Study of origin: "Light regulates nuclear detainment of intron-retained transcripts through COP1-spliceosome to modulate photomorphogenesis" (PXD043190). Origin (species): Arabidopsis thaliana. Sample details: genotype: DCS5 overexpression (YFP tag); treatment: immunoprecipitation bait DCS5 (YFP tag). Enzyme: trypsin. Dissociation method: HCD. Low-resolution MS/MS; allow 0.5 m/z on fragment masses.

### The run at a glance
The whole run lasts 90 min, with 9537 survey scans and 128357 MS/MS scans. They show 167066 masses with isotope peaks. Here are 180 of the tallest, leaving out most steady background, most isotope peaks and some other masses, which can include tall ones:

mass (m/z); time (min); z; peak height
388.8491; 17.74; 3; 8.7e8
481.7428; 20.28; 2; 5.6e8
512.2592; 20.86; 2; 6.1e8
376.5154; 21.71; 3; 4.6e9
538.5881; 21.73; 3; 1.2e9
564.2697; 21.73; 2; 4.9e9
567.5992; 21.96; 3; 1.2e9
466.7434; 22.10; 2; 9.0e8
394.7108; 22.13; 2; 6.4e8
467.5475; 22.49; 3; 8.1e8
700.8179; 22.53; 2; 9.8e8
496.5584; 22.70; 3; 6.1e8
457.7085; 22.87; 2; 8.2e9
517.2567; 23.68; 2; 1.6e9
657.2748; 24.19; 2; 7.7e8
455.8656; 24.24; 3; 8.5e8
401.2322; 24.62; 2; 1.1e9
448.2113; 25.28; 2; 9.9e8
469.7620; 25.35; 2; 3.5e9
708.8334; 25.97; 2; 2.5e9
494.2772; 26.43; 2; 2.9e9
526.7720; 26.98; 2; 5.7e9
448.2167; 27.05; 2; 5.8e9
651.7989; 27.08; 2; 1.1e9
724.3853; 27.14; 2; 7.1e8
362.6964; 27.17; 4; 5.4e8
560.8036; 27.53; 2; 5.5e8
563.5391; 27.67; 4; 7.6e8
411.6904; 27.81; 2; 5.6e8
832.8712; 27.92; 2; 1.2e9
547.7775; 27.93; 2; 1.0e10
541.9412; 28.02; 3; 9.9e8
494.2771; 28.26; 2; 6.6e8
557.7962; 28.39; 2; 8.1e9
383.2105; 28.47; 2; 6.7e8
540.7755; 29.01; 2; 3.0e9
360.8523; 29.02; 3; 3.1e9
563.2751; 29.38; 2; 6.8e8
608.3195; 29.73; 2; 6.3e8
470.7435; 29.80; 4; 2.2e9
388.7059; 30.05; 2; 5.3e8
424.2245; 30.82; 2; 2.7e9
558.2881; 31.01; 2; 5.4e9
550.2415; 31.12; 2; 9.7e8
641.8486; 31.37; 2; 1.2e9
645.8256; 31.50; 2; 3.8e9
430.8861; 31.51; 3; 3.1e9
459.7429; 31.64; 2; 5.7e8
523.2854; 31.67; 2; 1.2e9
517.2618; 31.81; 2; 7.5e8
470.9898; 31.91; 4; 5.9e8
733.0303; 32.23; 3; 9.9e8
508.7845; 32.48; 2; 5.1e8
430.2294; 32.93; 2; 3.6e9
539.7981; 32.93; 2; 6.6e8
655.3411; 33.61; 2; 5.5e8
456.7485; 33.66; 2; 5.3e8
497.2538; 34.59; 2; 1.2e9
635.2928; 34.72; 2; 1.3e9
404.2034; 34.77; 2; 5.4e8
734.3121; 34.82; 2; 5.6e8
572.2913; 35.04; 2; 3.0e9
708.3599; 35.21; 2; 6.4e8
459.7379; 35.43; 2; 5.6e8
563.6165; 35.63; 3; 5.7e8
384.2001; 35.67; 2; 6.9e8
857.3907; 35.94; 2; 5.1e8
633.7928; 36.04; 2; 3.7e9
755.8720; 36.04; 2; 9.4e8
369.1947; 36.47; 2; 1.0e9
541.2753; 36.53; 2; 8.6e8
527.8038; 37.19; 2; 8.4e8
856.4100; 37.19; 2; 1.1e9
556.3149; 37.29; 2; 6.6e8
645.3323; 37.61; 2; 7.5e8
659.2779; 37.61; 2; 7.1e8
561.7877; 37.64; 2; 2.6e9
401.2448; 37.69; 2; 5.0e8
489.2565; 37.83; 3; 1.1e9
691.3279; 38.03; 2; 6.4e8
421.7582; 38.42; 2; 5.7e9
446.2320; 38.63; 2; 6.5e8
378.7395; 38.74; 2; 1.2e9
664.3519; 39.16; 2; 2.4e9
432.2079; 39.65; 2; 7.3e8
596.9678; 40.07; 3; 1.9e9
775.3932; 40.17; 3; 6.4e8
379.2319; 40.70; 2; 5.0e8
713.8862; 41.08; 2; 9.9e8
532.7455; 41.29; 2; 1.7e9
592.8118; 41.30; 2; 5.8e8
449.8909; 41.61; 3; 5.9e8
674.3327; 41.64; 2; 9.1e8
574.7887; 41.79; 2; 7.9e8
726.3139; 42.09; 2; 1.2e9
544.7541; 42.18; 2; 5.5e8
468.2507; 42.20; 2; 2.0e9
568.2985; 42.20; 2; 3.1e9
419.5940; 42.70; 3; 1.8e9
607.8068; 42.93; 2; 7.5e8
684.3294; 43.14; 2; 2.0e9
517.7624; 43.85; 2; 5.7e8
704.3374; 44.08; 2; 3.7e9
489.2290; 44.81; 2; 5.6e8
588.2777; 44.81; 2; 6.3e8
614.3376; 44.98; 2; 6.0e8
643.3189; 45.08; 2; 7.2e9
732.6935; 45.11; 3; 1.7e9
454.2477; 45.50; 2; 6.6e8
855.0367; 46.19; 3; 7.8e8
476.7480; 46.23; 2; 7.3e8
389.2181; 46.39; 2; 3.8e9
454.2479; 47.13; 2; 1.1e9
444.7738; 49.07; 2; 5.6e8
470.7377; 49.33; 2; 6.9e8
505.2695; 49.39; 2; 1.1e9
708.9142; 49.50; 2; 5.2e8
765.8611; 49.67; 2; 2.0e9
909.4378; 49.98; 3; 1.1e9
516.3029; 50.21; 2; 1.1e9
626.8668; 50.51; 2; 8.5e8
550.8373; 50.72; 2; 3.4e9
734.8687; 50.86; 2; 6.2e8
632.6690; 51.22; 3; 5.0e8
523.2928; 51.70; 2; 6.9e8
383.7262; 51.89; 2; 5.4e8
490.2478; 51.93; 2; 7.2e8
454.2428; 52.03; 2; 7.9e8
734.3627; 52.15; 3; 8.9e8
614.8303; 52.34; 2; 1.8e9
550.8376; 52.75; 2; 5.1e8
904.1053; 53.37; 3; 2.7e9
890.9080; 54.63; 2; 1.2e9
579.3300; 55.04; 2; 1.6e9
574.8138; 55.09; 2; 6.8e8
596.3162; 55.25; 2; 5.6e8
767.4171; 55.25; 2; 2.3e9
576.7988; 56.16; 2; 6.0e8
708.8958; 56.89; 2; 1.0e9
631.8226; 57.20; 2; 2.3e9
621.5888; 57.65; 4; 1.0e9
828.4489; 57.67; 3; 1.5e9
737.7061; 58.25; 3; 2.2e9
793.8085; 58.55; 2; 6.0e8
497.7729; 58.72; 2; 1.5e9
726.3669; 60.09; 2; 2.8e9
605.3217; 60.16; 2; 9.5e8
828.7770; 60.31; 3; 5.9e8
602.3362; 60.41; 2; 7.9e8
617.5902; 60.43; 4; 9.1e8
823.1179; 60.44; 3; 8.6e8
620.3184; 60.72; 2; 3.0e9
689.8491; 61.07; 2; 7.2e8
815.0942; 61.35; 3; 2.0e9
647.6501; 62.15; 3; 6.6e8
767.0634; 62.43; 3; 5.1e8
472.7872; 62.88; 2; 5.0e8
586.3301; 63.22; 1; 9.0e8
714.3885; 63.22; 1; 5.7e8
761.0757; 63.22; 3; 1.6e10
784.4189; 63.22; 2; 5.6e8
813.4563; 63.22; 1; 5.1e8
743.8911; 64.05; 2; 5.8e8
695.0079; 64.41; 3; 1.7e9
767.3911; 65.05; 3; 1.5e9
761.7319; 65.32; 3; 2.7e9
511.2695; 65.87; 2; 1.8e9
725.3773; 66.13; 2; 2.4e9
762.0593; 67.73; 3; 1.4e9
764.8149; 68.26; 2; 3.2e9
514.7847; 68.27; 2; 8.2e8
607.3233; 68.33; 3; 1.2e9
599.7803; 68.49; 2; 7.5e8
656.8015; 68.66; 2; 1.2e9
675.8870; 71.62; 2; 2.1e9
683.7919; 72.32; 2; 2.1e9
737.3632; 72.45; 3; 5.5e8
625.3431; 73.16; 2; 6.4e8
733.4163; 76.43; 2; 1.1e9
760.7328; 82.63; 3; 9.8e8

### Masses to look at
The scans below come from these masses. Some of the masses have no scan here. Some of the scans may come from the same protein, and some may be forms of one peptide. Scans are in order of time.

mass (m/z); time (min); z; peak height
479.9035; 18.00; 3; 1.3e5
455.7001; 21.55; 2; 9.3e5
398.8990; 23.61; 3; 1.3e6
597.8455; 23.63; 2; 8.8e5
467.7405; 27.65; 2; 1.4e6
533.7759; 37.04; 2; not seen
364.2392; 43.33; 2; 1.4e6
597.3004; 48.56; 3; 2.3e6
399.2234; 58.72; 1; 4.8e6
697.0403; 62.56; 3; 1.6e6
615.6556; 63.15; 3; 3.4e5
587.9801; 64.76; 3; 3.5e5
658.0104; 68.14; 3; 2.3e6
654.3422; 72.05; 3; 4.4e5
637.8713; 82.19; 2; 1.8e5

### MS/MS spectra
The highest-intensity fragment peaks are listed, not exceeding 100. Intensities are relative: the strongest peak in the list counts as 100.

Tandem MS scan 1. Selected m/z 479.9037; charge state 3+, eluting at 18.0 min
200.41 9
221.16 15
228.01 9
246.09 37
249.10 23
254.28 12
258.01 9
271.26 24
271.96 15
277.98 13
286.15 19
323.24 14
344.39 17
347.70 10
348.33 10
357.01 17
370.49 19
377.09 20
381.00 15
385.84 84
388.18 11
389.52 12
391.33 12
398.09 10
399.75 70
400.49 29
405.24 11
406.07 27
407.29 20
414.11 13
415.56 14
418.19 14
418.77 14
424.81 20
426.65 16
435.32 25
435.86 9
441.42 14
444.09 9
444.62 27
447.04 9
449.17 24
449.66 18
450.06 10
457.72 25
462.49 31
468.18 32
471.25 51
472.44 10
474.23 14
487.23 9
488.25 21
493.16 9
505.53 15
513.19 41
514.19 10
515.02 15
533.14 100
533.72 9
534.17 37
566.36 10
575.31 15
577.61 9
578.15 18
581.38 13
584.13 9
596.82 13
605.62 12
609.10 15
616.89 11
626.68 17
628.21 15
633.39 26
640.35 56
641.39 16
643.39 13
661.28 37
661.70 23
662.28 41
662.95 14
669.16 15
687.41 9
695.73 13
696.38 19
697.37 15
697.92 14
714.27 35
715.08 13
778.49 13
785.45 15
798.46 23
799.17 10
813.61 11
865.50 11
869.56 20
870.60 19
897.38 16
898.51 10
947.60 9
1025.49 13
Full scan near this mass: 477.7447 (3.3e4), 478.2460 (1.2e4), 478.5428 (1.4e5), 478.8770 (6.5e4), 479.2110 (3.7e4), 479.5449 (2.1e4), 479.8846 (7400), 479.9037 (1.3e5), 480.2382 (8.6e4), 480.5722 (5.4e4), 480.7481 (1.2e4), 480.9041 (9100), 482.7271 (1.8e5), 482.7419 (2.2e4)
Fragment matches: y5 = 640.35; y6^2 +H = 389.52; y10^2 = 662.28; b3 +NRF = 418.19; b4 +D = 533.14; b5 +Q = 661.28; b6 +H = 798.46; b6^2 = 399.75; b7 +V = 897.38; b8 +Q = 1025.49; b8^2 = 513.19; b9^3 +E = 385.84; b2 or y4^2 = 271.26; y5 isotope = 641.39; b7 isotope = 898.51
Putative peptide: NRFDQHVQEKH
Confidence: secure

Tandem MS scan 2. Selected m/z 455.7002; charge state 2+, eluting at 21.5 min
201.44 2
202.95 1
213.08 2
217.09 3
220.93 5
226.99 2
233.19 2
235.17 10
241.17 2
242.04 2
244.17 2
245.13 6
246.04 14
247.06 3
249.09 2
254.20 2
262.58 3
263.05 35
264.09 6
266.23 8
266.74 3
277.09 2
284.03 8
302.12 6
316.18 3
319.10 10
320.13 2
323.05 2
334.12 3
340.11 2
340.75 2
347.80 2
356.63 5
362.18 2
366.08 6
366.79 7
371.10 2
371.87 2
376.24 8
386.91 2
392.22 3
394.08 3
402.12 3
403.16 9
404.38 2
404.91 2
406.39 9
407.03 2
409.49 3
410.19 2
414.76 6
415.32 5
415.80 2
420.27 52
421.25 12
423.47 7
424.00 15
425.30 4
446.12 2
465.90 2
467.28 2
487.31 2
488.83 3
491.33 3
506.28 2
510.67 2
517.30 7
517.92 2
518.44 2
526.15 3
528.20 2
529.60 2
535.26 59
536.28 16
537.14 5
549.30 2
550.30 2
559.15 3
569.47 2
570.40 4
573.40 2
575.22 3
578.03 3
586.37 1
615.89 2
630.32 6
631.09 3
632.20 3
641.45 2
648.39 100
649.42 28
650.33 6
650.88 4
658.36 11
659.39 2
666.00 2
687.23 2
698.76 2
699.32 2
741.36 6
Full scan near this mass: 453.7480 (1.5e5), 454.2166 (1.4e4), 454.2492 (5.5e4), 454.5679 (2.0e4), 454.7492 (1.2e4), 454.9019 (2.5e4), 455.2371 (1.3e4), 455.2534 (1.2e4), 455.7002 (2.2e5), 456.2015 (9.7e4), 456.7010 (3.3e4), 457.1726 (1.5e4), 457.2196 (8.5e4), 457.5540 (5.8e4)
Fragment matches: y3 +GSR = 319.10; y4 +T = 420.27; y5 +D = 535.26; y6 +L = 648.39; b2 +DM[+15.9949] = 263.05; b3 +L = 376.24; y4-NH3 = 403.16; y5-H2O = 517.30; y6-H2O = 630.32; b2-NH3 = 246.04; a2 = 235.17; y4 isotope = 421.25; y5 isotope = 536.28; y6 isotope = 649.42
Putative peptide: DM[+15.9949]LDTGSR
Confidence: secure

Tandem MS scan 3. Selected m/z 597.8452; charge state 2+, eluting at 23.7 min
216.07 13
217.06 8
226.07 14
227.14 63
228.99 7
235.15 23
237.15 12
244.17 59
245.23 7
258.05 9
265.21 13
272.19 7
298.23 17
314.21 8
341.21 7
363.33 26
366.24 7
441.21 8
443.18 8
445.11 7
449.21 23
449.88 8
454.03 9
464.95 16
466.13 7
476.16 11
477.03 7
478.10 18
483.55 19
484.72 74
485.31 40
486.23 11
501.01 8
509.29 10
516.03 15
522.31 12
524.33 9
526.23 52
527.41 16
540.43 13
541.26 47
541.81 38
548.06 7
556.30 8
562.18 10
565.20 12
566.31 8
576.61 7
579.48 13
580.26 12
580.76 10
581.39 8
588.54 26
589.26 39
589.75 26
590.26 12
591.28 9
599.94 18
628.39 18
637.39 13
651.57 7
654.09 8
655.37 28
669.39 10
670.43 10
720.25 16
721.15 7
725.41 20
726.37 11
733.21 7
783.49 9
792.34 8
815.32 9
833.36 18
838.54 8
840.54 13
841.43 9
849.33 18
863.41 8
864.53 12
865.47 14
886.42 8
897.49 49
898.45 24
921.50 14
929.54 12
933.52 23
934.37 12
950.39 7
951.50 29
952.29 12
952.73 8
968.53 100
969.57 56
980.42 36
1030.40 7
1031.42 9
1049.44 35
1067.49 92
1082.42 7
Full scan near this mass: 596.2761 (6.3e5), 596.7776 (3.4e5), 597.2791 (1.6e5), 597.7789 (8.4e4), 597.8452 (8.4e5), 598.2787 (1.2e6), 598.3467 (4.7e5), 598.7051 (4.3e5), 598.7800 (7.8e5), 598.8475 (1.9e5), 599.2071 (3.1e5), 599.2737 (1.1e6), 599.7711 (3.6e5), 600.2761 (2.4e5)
Fragment matches: y2 +PK = 244.17; y5 +PAN = 526.23; y6 +E = 655.37; y7 +K = 783.49; y8 +G = 840.54; y9 +G = 897.49; y9^2 = 449.21; y10 +A = 968.53; y10^2 = 484.72; y11^2 +L = 541.26; b2 +IL = 227.14; b3 +A = 298.23; b6 +GGK = 540.43; b7 +E = 669.39; b10 +PAN = 951.50; y3-NH3 = 341.21; y5-NH3 = 509.29; b6-H2O = 522.31; b10-H2O = 933.52; p-H2O^2 = 589.26; y5 isotope = 527.41; y8 isotope = 841.43; y9 isotope = 898.45; b10-H2O isotope = 934.37; y10 isotope = 969.57
Putative peptide: ILAGGKEPANPK
Confidence: secure

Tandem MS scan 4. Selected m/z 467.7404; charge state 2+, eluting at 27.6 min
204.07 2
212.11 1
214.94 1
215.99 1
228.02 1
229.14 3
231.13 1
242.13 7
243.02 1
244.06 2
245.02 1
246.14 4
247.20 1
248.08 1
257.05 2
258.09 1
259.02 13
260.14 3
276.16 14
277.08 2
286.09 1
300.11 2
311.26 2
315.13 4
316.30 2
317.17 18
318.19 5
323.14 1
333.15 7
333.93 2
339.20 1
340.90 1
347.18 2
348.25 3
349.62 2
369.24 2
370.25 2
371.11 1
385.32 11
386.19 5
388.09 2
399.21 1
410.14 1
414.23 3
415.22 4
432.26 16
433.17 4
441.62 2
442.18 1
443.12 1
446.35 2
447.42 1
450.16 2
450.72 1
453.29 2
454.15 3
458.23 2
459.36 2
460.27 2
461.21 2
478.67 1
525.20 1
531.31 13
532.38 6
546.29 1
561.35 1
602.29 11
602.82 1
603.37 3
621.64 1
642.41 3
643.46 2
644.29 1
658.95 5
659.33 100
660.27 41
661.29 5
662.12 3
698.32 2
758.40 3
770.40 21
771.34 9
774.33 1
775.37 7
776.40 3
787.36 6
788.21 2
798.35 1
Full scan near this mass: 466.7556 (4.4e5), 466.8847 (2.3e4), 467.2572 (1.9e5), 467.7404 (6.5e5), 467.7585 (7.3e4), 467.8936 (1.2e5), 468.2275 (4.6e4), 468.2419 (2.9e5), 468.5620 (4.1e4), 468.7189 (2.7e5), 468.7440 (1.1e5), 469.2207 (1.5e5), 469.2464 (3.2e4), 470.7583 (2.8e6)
Fragment matches: y5 = 659.33; y7 +AG = 787.36; b4 = 432.26; y6-H2O = 698.32; y7-H2O^2 = 385.32; b4-H2O = 414.23; b4-NH3 = 415.22; y2-NH3 or b3-NH3 = 259.02; y2 or b3 = 276.16; b7-H2O or y7-NH3 = 770.40; b4 isotope = 433.17; y5 isotope = 660.27
Putative peptide: M[+15.9949]AGRNIEK
Confidence: probable

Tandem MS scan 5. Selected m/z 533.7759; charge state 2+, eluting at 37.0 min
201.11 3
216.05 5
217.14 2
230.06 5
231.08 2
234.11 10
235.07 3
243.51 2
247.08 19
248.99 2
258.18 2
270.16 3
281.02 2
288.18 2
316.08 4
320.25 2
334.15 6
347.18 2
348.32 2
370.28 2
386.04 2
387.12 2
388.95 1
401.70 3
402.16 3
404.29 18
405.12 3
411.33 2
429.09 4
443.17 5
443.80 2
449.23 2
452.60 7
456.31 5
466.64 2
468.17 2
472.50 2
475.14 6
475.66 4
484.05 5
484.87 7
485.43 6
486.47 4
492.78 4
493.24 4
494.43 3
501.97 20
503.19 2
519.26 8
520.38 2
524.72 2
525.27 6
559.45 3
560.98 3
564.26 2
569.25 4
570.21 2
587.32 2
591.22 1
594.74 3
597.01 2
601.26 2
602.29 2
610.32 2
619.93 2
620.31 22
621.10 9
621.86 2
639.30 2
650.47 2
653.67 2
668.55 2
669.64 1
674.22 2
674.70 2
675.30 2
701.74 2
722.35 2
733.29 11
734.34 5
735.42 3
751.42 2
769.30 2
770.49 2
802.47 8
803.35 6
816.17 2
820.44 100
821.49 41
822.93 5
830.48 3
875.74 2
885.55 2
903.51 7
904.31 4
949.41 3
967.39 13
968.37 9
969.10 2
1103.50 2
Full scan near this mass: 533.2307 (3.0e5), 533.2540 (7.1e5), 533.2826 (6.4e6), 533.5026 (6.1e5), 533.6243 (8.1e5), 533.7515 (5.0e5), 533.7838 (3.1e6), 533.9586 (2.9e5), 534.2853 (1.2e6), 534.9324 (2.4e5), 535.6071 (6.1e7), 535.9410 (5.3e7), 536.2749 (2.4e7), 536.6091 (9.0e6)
Fragment matches: y2 +SK = 234.11; y3 +L = 347.18; y4 +G = 404.29; y5 +D = 519.26; y6 +T = 620.31; y7 +L = 733.29; y8 +S = 820.44; y9 +M[+15.9949] = 967.39; b2 +VM[+15.9949] = 247.08; b3 +S = 334.15; y6-H2O = 602.29; y8-H2O = 802.47; y9-H2O = 949.41; b3-H2O = 316.08; y4 isotope = 405.12; y5 isotope = 520.38; y7 isotope = 734.34; y8 isotope = 821.49; y9 isotope = 968.37
Putative peptide: VM[+15.9949]SLTDGLSK
Confidence: secure

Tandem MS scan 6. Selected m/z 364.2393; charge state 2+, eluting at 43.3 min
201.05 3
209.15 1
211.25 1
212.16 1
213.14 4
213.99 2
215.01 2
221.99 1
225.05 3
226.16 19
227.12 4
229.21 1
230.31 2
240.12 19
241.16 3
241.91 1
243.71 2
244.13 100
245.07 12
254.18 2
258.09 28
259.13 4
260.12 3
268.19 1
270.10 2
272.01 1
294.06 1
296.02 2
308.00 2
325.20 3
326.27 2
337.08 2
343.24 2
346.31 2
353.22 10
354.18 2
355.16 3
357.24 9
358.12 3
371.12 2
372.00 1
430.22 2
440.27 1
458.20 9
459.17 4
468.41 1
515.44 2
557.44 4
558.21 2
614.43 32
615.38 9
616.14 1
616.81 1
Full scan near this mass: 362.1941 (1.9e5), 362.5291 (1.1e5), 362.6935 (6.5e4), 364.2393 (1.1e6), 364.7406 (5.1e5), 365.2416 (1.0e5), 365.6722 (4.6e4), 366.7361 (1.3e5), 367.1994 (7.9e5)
Fragment matches: y2 +PK = 244.13; y3 +L = 357.24; y4 +T = 458.20; y5 +V = 557.44; y6 +G = 614.43; b3 +LGV = 270.10; y2-H2O = 226.16; b4-H2O = 353.22; b4-H2O isotope = 354.18; y3 isotope = 358.12; y4 isotope = 459.17; y6 isotope = 615.38
Putative peptide: LGVTLPK
Confidence: uncertain
Next best: LVGTIPK (outside chance)

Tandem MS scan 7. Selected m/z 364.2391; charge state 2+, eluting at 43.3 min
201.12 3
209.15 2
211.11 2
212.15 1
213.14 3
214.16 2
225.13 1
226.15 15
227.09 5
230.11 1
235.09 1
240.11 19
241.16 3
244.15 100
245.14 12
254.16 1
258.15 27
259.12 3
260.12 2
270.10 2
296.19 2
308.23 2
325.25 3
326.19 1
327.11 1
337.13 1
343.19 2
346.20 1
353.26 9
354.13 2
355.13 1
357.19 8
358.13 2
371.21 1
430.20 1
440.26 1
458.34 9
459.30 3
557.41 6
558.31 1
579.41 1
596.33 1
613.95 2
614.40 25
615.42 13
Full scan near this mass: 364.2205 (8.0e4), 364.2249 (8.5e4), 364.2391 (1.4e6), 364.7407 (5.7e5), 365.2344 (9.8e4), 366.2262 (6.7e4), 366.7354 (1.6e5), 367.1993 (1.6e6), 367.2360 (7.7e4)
Fragment matches: y2 +PK = 244.15; y3 +L = 357.19; y4 +T = 458.34; y5 +V = 557.41; y6 +G = 614.40; b3 +LGV = 270.10; y2-H2O = 226.15; b4-H2O = 353.26; a4 = 343.19; b4-H2O isotope = 354.13; y3 isotope = 358.13; y4 isotope = 459.30; y5 isotope = 558.31; y6 isotope = 615.42
Putative peptide: LGVTLPK
Confidence: favoured
Next best: LVGTIPK (outside chance)

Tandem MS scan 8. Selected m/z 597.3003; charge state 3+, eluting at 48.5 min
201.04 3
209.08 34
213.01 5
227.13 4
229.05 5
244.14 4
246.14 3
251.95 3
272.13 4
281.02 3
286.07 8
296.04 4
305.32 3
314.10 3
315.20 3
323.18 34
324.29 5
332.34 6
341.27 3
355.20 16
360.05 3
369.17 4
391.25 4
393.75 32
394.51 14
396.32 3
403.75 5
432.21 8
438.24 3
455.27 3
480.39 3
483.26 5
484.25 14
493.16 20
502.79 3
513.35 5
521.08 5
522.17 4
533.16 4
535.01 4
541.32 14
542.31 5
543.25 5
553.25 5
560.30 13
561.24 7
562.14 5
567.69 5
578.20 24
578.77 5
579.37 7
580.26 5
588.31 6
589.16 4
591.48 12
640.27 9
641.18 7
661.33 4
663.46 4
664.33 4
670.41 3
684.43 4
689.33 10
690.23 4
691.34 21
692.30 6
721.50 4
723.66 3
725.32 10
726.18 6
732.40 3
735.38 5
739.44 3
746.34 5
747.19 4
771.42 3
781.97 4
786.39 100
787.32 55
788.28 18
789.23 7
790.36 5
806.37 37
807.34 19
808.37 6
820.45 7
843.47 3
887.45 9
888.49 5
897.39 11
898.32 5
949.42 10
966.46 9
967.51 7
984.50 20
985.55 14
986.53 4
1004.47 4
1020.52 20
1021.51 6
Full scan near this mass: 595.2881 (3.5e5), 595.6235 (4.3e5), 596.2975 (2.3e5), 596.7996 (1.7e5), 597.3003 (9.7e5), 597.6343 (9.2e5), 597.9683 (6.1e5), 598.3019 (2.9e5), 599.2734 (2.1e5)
Fragment matches: y2 +VK = 246.14; y3 +W = 432.21; y4 +Q = 560.30; y5 +E = 689.33; y6 +P = 786.39; y6^2 = 393.75; y7 +T = 887.45; y8 +P = 984.50; b2 +AH = 209.08; b3 +N = 323.18; b6 +PTG = 578.20; b7 +I = 691.34; b8 +D = 806.37; b10 +PT = 1004.47; y8-H2O = 966.46; y9-H2O^2 = 541.32; y13-H2O^2 = 725.32; y8-NH3^2 or y8-H2O^2 = 484.25; y8^2 or a5 = 493.16; p-H2O^3 = 591.48; y5 isotope = 690.23; b7 isotope = 692.30; y6 isotope = 787.32; b8 isotope = 807.34; y7 isotope = 888.49; y8 isotope = 985.55
Putative peptide: AHNPTGIDPTPEQWVK
Confidence: secure

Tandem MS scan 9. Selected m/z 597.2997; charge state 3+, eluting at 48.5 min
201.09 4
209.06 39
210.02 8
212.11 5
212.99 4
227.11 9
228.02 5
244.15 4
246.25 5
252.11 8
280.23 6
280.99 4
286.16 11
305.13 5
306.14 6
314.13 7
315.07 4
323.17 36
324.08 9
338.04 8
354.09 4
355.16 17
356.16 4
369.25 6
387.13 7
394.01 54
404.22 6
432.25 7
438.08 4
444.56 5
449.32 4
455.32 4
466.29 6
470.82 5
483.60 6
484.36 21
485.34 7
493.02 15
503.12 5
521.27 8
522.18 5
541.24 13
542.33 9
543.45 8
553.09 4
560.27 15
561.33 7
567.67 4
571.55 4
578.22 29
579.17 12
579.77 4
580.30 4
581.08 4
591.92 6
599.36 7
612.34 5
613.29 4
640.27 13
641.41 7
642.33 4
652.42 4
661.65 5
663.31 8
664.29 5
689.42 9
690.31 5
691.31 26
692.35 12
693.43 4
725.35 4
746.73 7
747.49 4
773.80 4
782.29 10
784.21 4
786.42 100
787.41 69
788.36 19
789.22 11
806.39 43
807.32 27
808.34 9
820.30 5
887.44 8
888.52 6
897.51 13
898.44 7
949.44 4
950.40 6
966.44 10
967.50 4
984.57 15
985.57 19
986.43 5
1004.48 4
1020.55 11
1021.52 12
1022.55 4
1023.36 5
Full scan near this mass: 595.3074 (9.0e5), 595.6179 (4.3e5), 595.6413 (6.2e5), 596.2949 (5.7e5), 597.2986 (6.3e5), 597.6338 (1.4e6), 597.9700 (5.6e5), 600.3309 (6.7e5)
The same precursor as scan 8 and at about the same time. The peaks in common include scan 8's y2, y3, y4, y5, y6, y6^2, y7 and y8.
Fragment matches: y2 +VK = 246.25; y3 +W = 432.25; y4 +Q = 560.27; y5 +E = 689.42; y6 +P = 786.42; y6^2 = 394.01; y7 +T = 887.44; y8 +P = 984.57; y8^2 = 493.02; b2 +AH = 209.06; b3 +N = 323.17; b5 +PT = 521.27; b6 +G = 578.22; b7 +I = 691.31; b8 +D = 806.39; b10 +PT = 1004.48; y9-H2O^2 = 541.24; b3-H2O = 305.13; b3-NH3 = 306.14; a7 = 663.31; y4 isotope = 561.33; b6 isotope = 579.17; y5 isotope = 690.31; b7 isotope = 692.35; b8 isotope = 807.32; y7 isotope = 888.52
Putative peptide: AHNPTGIDPTPEQWVK
Confidence: secure

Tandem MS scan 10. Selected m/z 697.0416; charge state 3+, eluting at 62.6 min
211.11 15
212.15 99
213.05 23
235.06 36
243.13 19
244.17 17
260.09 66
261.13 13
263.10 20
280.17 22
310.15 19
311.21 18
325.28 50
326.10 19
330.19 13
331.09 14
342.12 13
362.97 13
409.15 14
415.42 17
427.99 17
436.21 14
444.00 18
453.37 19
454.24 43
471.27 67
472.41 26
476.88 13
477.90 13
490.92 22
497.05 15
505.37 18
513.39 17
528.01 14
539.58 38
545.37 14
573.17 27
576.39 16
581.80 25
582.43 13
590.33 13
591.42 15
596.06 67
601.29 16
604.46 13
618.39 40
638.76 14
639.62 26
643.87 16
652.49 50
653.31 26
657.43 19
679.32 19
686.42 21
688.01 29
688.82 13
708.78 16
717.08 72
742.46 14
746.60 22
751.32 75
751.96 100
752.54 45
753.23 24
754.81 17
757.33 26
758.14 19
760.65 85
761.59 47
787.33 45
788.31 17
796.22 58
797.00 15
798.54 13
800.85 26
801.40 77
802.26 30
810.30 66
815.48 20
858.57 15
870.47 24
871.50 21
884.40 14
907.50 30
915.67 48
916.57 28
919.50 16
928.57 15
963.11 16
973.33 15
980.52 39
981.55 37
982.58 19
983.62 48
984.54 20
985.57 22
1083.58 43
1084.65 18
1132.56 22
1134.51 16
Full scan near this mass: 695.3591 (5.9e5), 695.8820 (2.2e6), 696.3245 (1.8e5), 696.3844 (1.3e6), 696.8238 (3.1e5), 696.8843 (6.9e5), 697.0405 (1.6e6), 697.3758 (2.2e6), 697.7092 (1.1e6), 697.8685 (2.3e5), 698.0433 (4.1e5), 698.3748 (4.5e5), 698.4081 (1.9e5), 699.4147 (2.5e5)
Fragment matches: y2 +LQ = 260.09; y4 +PN = 471.27; y6 +SV = 657.43; y12^2 = 688.01; b4 = 505.37; b5 +L = 618.39; b8 +PQH = 980.52; b8^2 = 490.92; b9^2 +P = 539.58; b10^2 +L = 596.06; b11^2 +I = 652.49; b12^2 +E = 717.08; b13^2 +S = 760.65; b14^2 +V = 810.30; b15^2 +P = 858.57; b16^2 +N = 915.67; b5-NH3 = 601.29; y4 isotope = 472.41
Putative peptide: KDFNLPQHPLIESVPNLQ
Confidence: secure

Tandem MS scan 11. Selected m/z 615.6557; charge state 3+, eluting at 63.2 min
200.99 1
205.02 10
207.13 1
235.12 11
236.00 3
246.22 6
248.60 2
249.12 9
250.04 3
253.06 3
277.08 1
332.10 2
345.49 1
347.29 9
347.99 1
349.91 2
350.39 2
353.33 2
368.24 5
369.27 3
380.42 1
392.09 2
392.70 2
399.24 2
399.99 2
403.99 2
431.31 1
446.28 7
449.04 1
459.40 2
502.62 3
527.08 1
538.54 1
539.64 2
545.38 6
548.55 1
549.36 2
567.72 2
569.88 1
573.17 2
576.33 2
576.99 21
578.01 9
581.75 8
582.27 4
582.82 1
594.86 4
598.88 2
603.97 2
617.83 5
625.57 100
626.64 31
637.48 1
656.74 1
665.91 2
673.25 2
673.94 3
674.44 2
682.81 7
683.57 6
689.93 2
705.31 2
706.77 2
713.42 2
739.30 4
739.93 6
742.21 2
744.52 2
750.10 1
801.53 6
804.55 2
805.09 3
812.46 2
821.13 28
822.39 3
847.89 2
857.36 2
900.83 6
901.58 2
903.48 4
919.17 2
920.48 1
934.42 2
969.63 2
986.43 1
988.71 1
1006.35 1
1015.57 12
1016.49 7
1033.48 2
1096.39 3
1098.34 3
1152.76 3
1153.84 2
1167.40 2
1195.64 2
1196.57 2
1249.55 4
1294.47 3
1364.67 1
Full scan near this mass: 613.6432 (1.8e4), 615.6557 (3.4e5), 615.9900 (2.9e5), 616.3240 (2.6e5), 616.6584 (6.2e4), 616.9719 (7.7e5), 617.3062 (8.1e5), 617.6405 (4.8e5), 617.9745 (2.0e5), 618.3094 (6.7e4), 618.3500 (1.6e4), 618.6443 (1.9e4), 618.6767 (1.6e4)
Fragment matches: y2 +VK = 246.22; y3 +T = 347.29; y4 +V = 446.28; y5 +V = 545.38; y7 +QQ = 801.53; y9 +DV = 1015.57; y10 +H = 1152.76; y10^2 = 576.99; y11^2 +P = 625.57; y12^2 +D = 682.81; y14^2 +YL = 821.13; b2 +GF = 205.02; b3 +Y = 368.24; y9 isotope = 1016.49; y10 isotope = 1153.84
Putative peptide: GFYLDPHDVQQVVTVK
Confidence: secure

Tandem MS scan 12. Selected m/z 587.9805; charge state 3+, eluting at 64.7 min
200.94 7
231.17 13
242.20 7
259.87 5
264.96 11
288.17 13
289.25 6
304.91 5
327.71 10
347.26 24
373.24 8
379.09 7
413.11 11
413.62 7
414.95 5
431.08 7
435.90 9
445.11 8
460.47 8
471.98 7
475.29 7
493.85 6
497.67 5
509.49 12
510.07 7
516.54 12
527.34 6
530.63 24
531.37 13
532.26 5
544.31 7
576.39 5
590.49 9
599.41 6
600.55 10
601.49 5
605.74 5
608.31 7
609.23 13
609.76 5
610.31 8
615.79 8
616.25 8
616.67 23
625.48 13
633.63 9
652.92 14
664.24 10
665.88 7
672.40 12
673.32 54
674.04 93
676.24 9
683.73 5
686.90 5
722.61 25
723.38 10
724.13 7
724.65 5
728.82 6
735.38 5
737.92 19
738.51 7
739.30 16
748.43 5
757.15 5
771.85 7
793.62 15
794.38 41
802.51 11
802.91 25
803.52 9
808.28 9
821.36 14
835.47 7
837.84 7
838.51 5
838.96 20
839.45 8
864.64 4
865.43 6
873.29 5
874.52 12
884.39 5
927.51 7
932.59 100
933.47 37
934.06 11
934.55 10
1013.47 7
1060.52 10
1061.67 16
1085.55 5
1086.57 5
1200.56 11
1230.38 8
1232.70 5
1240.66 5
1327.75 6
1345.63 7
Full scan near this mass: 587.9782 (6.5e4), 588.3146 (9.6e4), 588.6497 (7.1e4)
Fragment matches: y3 +SLK = 347.26; y5 +FD = 609.23; y7 +IL = 835.47; y8 +P = 932.59; y11^2 +GLK = 615.79; y12^2 +N[+0.9840] = 673.32; y13^2 +E = 737.92; y14^2 +E = 802.91; b3 +SAE = 288.17; b9 = 927.51; y2-H2O = 242.20; y12-H2O = 1327.75; y14-H2O^2 = 793.62; y8 isotope = 933.47
Putative peptide: SAEEN[+0.9840]GLKPILFDSLK
Confidence: probable

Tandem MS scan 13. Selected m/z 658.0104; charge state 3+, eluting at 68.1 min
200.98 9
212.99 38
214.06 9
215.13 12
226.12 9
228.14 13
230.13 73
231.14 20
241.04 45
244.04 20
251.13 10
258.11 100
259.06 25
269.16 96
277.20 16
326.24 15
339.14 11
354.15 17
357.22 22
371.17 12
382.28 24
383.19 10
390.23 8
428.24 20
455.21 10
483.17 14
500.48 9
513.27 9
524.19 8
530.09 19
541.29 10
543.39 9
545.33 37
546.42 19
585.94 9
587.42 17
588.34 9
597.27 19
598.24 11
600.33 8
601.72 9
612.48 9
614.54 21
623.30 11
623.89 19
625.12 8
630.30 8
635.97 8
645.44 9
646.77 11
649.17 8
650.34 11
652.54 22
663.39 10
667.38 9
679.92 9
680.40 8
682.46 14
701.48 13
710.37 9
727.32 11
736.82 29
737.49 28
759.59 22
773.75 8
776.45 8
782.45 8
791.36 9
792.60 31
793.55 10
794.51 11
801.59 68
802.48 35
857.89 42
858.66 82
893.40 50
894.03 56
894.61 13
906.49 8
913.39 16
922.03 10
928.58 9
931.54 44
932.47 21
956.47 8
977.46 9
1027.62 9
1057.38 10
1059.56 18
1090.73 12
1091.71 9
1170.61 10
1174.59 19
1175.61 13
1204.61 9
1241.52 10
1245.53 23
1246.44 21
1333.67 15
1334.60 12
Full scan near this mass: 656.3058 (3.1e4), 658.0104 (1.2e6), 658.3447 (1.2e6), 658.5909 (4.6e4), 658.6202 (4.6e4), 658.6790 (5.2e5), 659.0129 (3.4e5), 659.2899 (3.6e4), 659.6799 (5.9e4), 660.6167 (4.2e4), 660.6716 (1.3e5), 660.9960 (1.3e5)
Fragment matches: y2 +IH = 269.16; y3 +I = 382.28; y4 +Y = 545.33; y6 +TI = 759.59; y8 +GD = 931.54; y9 +K = 1059.56; y10 +D = 1174.59; y11^2 +A = 623.30; y12^2 +L = 679.92; y13^2 +N = 736.82; y14^2 +E = 801.59; y15^2 +I = 857.89; y16^2 +A = 893.40; b2 +WA = 258.11; b3 +I = 371.17; b6 +ENL = 727.32; b8 +AD = 913.39; y2-H2O = 251.13; y14-H2O^2 = 792.60; b5-NH3 = 597.27; b6-NH3 = 710.37; a2 = 230.13; y8 isotope = 932.47; y10 isotope = 1175.61
Putative peptide: WAIENLADKGDTIYIIH
Confidence: secure

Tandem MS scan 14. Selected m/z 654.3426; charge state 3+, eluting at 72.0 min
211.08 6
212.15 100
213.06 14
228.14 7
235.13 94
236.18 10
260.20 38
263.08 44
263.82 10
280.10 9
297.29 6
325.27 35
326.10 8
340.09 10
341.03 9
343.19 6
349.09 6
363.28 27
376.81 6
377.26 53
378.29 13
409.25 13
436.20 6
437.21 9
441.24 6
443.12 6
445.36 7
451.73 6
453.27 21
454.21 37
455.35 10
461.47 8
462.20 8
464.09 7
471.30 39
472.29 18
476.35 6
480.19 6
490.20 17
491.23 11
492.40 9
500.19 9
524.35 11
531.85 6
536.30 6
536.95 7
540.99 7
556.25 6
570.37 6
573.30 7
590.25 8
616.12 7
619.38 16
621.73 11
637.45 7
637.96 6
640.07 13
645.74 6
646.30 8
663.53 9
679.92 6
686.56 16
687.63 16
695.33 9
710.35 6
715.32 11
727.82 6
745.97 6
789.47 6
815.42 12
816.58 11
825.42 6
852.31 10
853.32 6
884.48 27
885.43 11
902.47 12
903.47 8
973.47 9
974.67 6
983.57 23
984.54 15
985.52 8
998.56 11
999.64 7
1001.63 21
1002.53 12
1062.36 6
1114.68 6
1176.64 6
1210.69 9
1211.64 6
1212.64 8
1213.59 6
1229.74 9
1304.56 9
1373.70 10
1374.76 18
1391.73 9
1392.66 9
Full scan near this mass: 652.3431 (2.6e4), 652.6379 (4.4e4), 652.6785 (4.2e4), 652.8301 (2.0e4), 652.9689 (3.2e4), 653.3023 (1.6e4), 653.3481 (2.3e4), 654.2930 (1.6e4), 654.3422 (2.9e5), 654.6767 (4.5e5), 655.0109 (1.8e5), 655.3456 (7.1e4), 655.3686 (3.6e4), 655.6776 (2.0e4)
Compared with scan 10, the neutral mass is about 128.10 Da lighter. The peaks in common include that scan's y2 and y4. Shifted by that mass, divided by the ion's charge: that scan's b4 to 377.26 (b3 here), b5 to 490.20 (b4 here), b8 to 852.31 (b7 here), b10^2 to 531.85 (b9^2 here), b14^2 to 745.97 (b13^2 here).
Fragment matches: y2 +LQ = 260.20; y4 +PN = 471.30; y5 +V = 570.37; y12 = 1374.76; b2 +DF = 263.08; b3 +N = 377.26; b4 +L = 490.20; b6 +PQ = 715.32; b7 +H = 852.31; b9^2 +PL = 531.85; b11 +IE = 1304.56; b12 +S = 1391.73; b13^2 +V = 745.97; y4-H2O = 453.27; y4-NH3 = 454.21; b12-H2O = 1373.70; a2 = 235.13; a3 = 349.09; b3 isotope = 378.29; y4-NH3 isotope = 455.35; b7 isotope = 853.32; b12 isotope = 1392.66
Putative peptide: DFNLPQHPLIESVPNLQ
Confidence: secure

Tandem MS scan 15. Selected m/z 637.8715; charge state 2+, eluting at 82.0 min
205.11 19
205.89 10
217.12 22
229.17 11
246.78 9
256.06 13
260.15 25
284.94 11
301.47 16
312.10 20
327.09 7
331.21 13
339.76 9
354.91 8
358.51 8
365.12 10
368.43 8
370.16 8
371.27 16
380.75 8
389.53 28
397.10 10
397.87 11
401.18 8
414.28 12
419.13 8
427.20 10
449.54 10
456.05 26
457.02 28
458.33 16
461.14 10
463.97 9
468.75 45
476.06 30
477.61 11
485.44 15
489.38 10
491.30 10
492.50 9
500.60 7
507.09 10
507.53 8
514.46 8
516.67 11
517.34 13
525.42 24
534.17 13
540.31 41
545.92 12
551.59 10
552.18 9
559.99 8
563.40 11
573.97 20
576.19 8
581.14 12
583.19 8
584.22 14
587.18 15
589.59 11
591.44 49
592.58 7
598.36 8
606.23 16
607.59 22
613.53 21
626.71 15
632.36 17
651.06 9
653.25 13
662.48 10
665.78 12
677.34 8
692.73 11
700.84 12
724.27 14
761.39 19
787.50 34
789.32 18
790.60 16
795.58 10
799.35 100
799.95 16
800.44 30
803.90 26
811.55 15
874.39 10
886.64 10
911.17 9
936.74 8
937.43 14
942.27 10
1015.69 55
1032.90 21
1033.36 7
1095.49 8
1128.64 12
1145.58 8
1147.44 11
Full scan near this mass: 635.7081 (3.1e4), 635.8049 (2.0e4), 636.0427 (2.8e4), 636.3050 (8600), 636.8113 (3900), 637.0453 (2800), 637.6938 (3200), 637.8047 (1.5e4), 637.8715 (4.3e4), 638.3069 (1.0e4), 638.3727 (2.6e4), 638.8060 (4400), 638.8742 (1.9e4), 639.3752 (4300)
Fragment matches: y2 +LK = 260.15; y4 +SE = 476.06; b8 = 799.35; b9 +S = 886.64; b10 +E = 1015.69; b11 +L = 1128.64; y3-H2O = 371.27; y4-H2O = 458.33
Putative peptide: SGPLLAIFSELK
Confidence: uncertain
Next best: TRKTIQASEIK (outside chance); RPFLWVITDK (outside chance)

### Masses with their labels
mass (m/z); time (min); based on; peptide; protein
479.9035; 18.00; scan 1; NRFDQHVQEKH; ITPK4
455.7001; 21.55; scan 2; DM[+15.9949]LDTGSR; hypothetical protein (A0A384LEC5)
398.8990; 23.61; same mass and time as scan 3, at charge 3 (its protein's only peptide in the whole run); ILAGGKEPANPK; Uncharacterized protein (A0A654G6D8) (rests on one peptide)
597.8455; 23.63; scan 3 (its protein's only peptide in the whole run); ILAGGKEPANPK; Uncharacterized protein (A0A654G6D8) (rests on one peptide)
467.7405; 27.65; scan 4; M[+15.9949]AGRNIEK; PPC3
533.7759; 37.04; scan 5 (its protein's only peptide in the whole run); VM[+15.9949]SLTDGLSK; OVA4 (rests on one peptide)
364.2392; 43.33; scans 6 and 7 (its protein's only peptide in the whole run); LGVTLPK (uncertain); Nicotiana lesion-inducing like (A0A5S9YB70), if the peptide is right (rests on one peptide)
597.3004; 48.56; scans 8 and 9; AHNPTGIDPTPEQWVK; ASP5
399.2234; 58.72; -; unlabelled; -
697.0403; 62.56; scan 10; KDFNLPQHPLIESVPNLQ; RPS10B
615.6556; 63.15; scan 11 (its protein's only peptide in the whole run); GFYLDPHDVQQVVTVK; ATG4B (rests on one peptide)
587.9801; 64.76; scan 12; SAEEN[+0.9840]GLKPILFDSLK; ITPK4
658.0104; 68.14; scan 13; WAIENLADKGDTIYIIH; hypothetical protein (A0A384LEC5)
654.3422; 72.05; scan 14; DFNLPQHPLIESVPNLQ; RPS10B
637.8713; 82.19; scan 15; SGPLLAIFSELK (only a guess); Protein kinase domain-containing protein (A0A654EME9), if the peptide is right

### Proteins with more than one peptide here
- Scans 1 and 12: 2 peptides of Inositol 1,3,4-trisphosphate 5/6-kinase 4 (ITPK4, O80568). These scans cover residues 385-400 and 478-488 of its 488 residues.
- Scans 2 and 13: 2 peptides of hypothetical protein (AXX17_At3g48390, A0A384LEC5). These scans cover residues 23-39 and 85-92 of its 160 residues.
- Scans 10 and 14: 2 peptides of Small ribosomal subunit protein eS10y (RPS10B, Q9FFS8). These scans cover residues 25-42 of its 180 residues.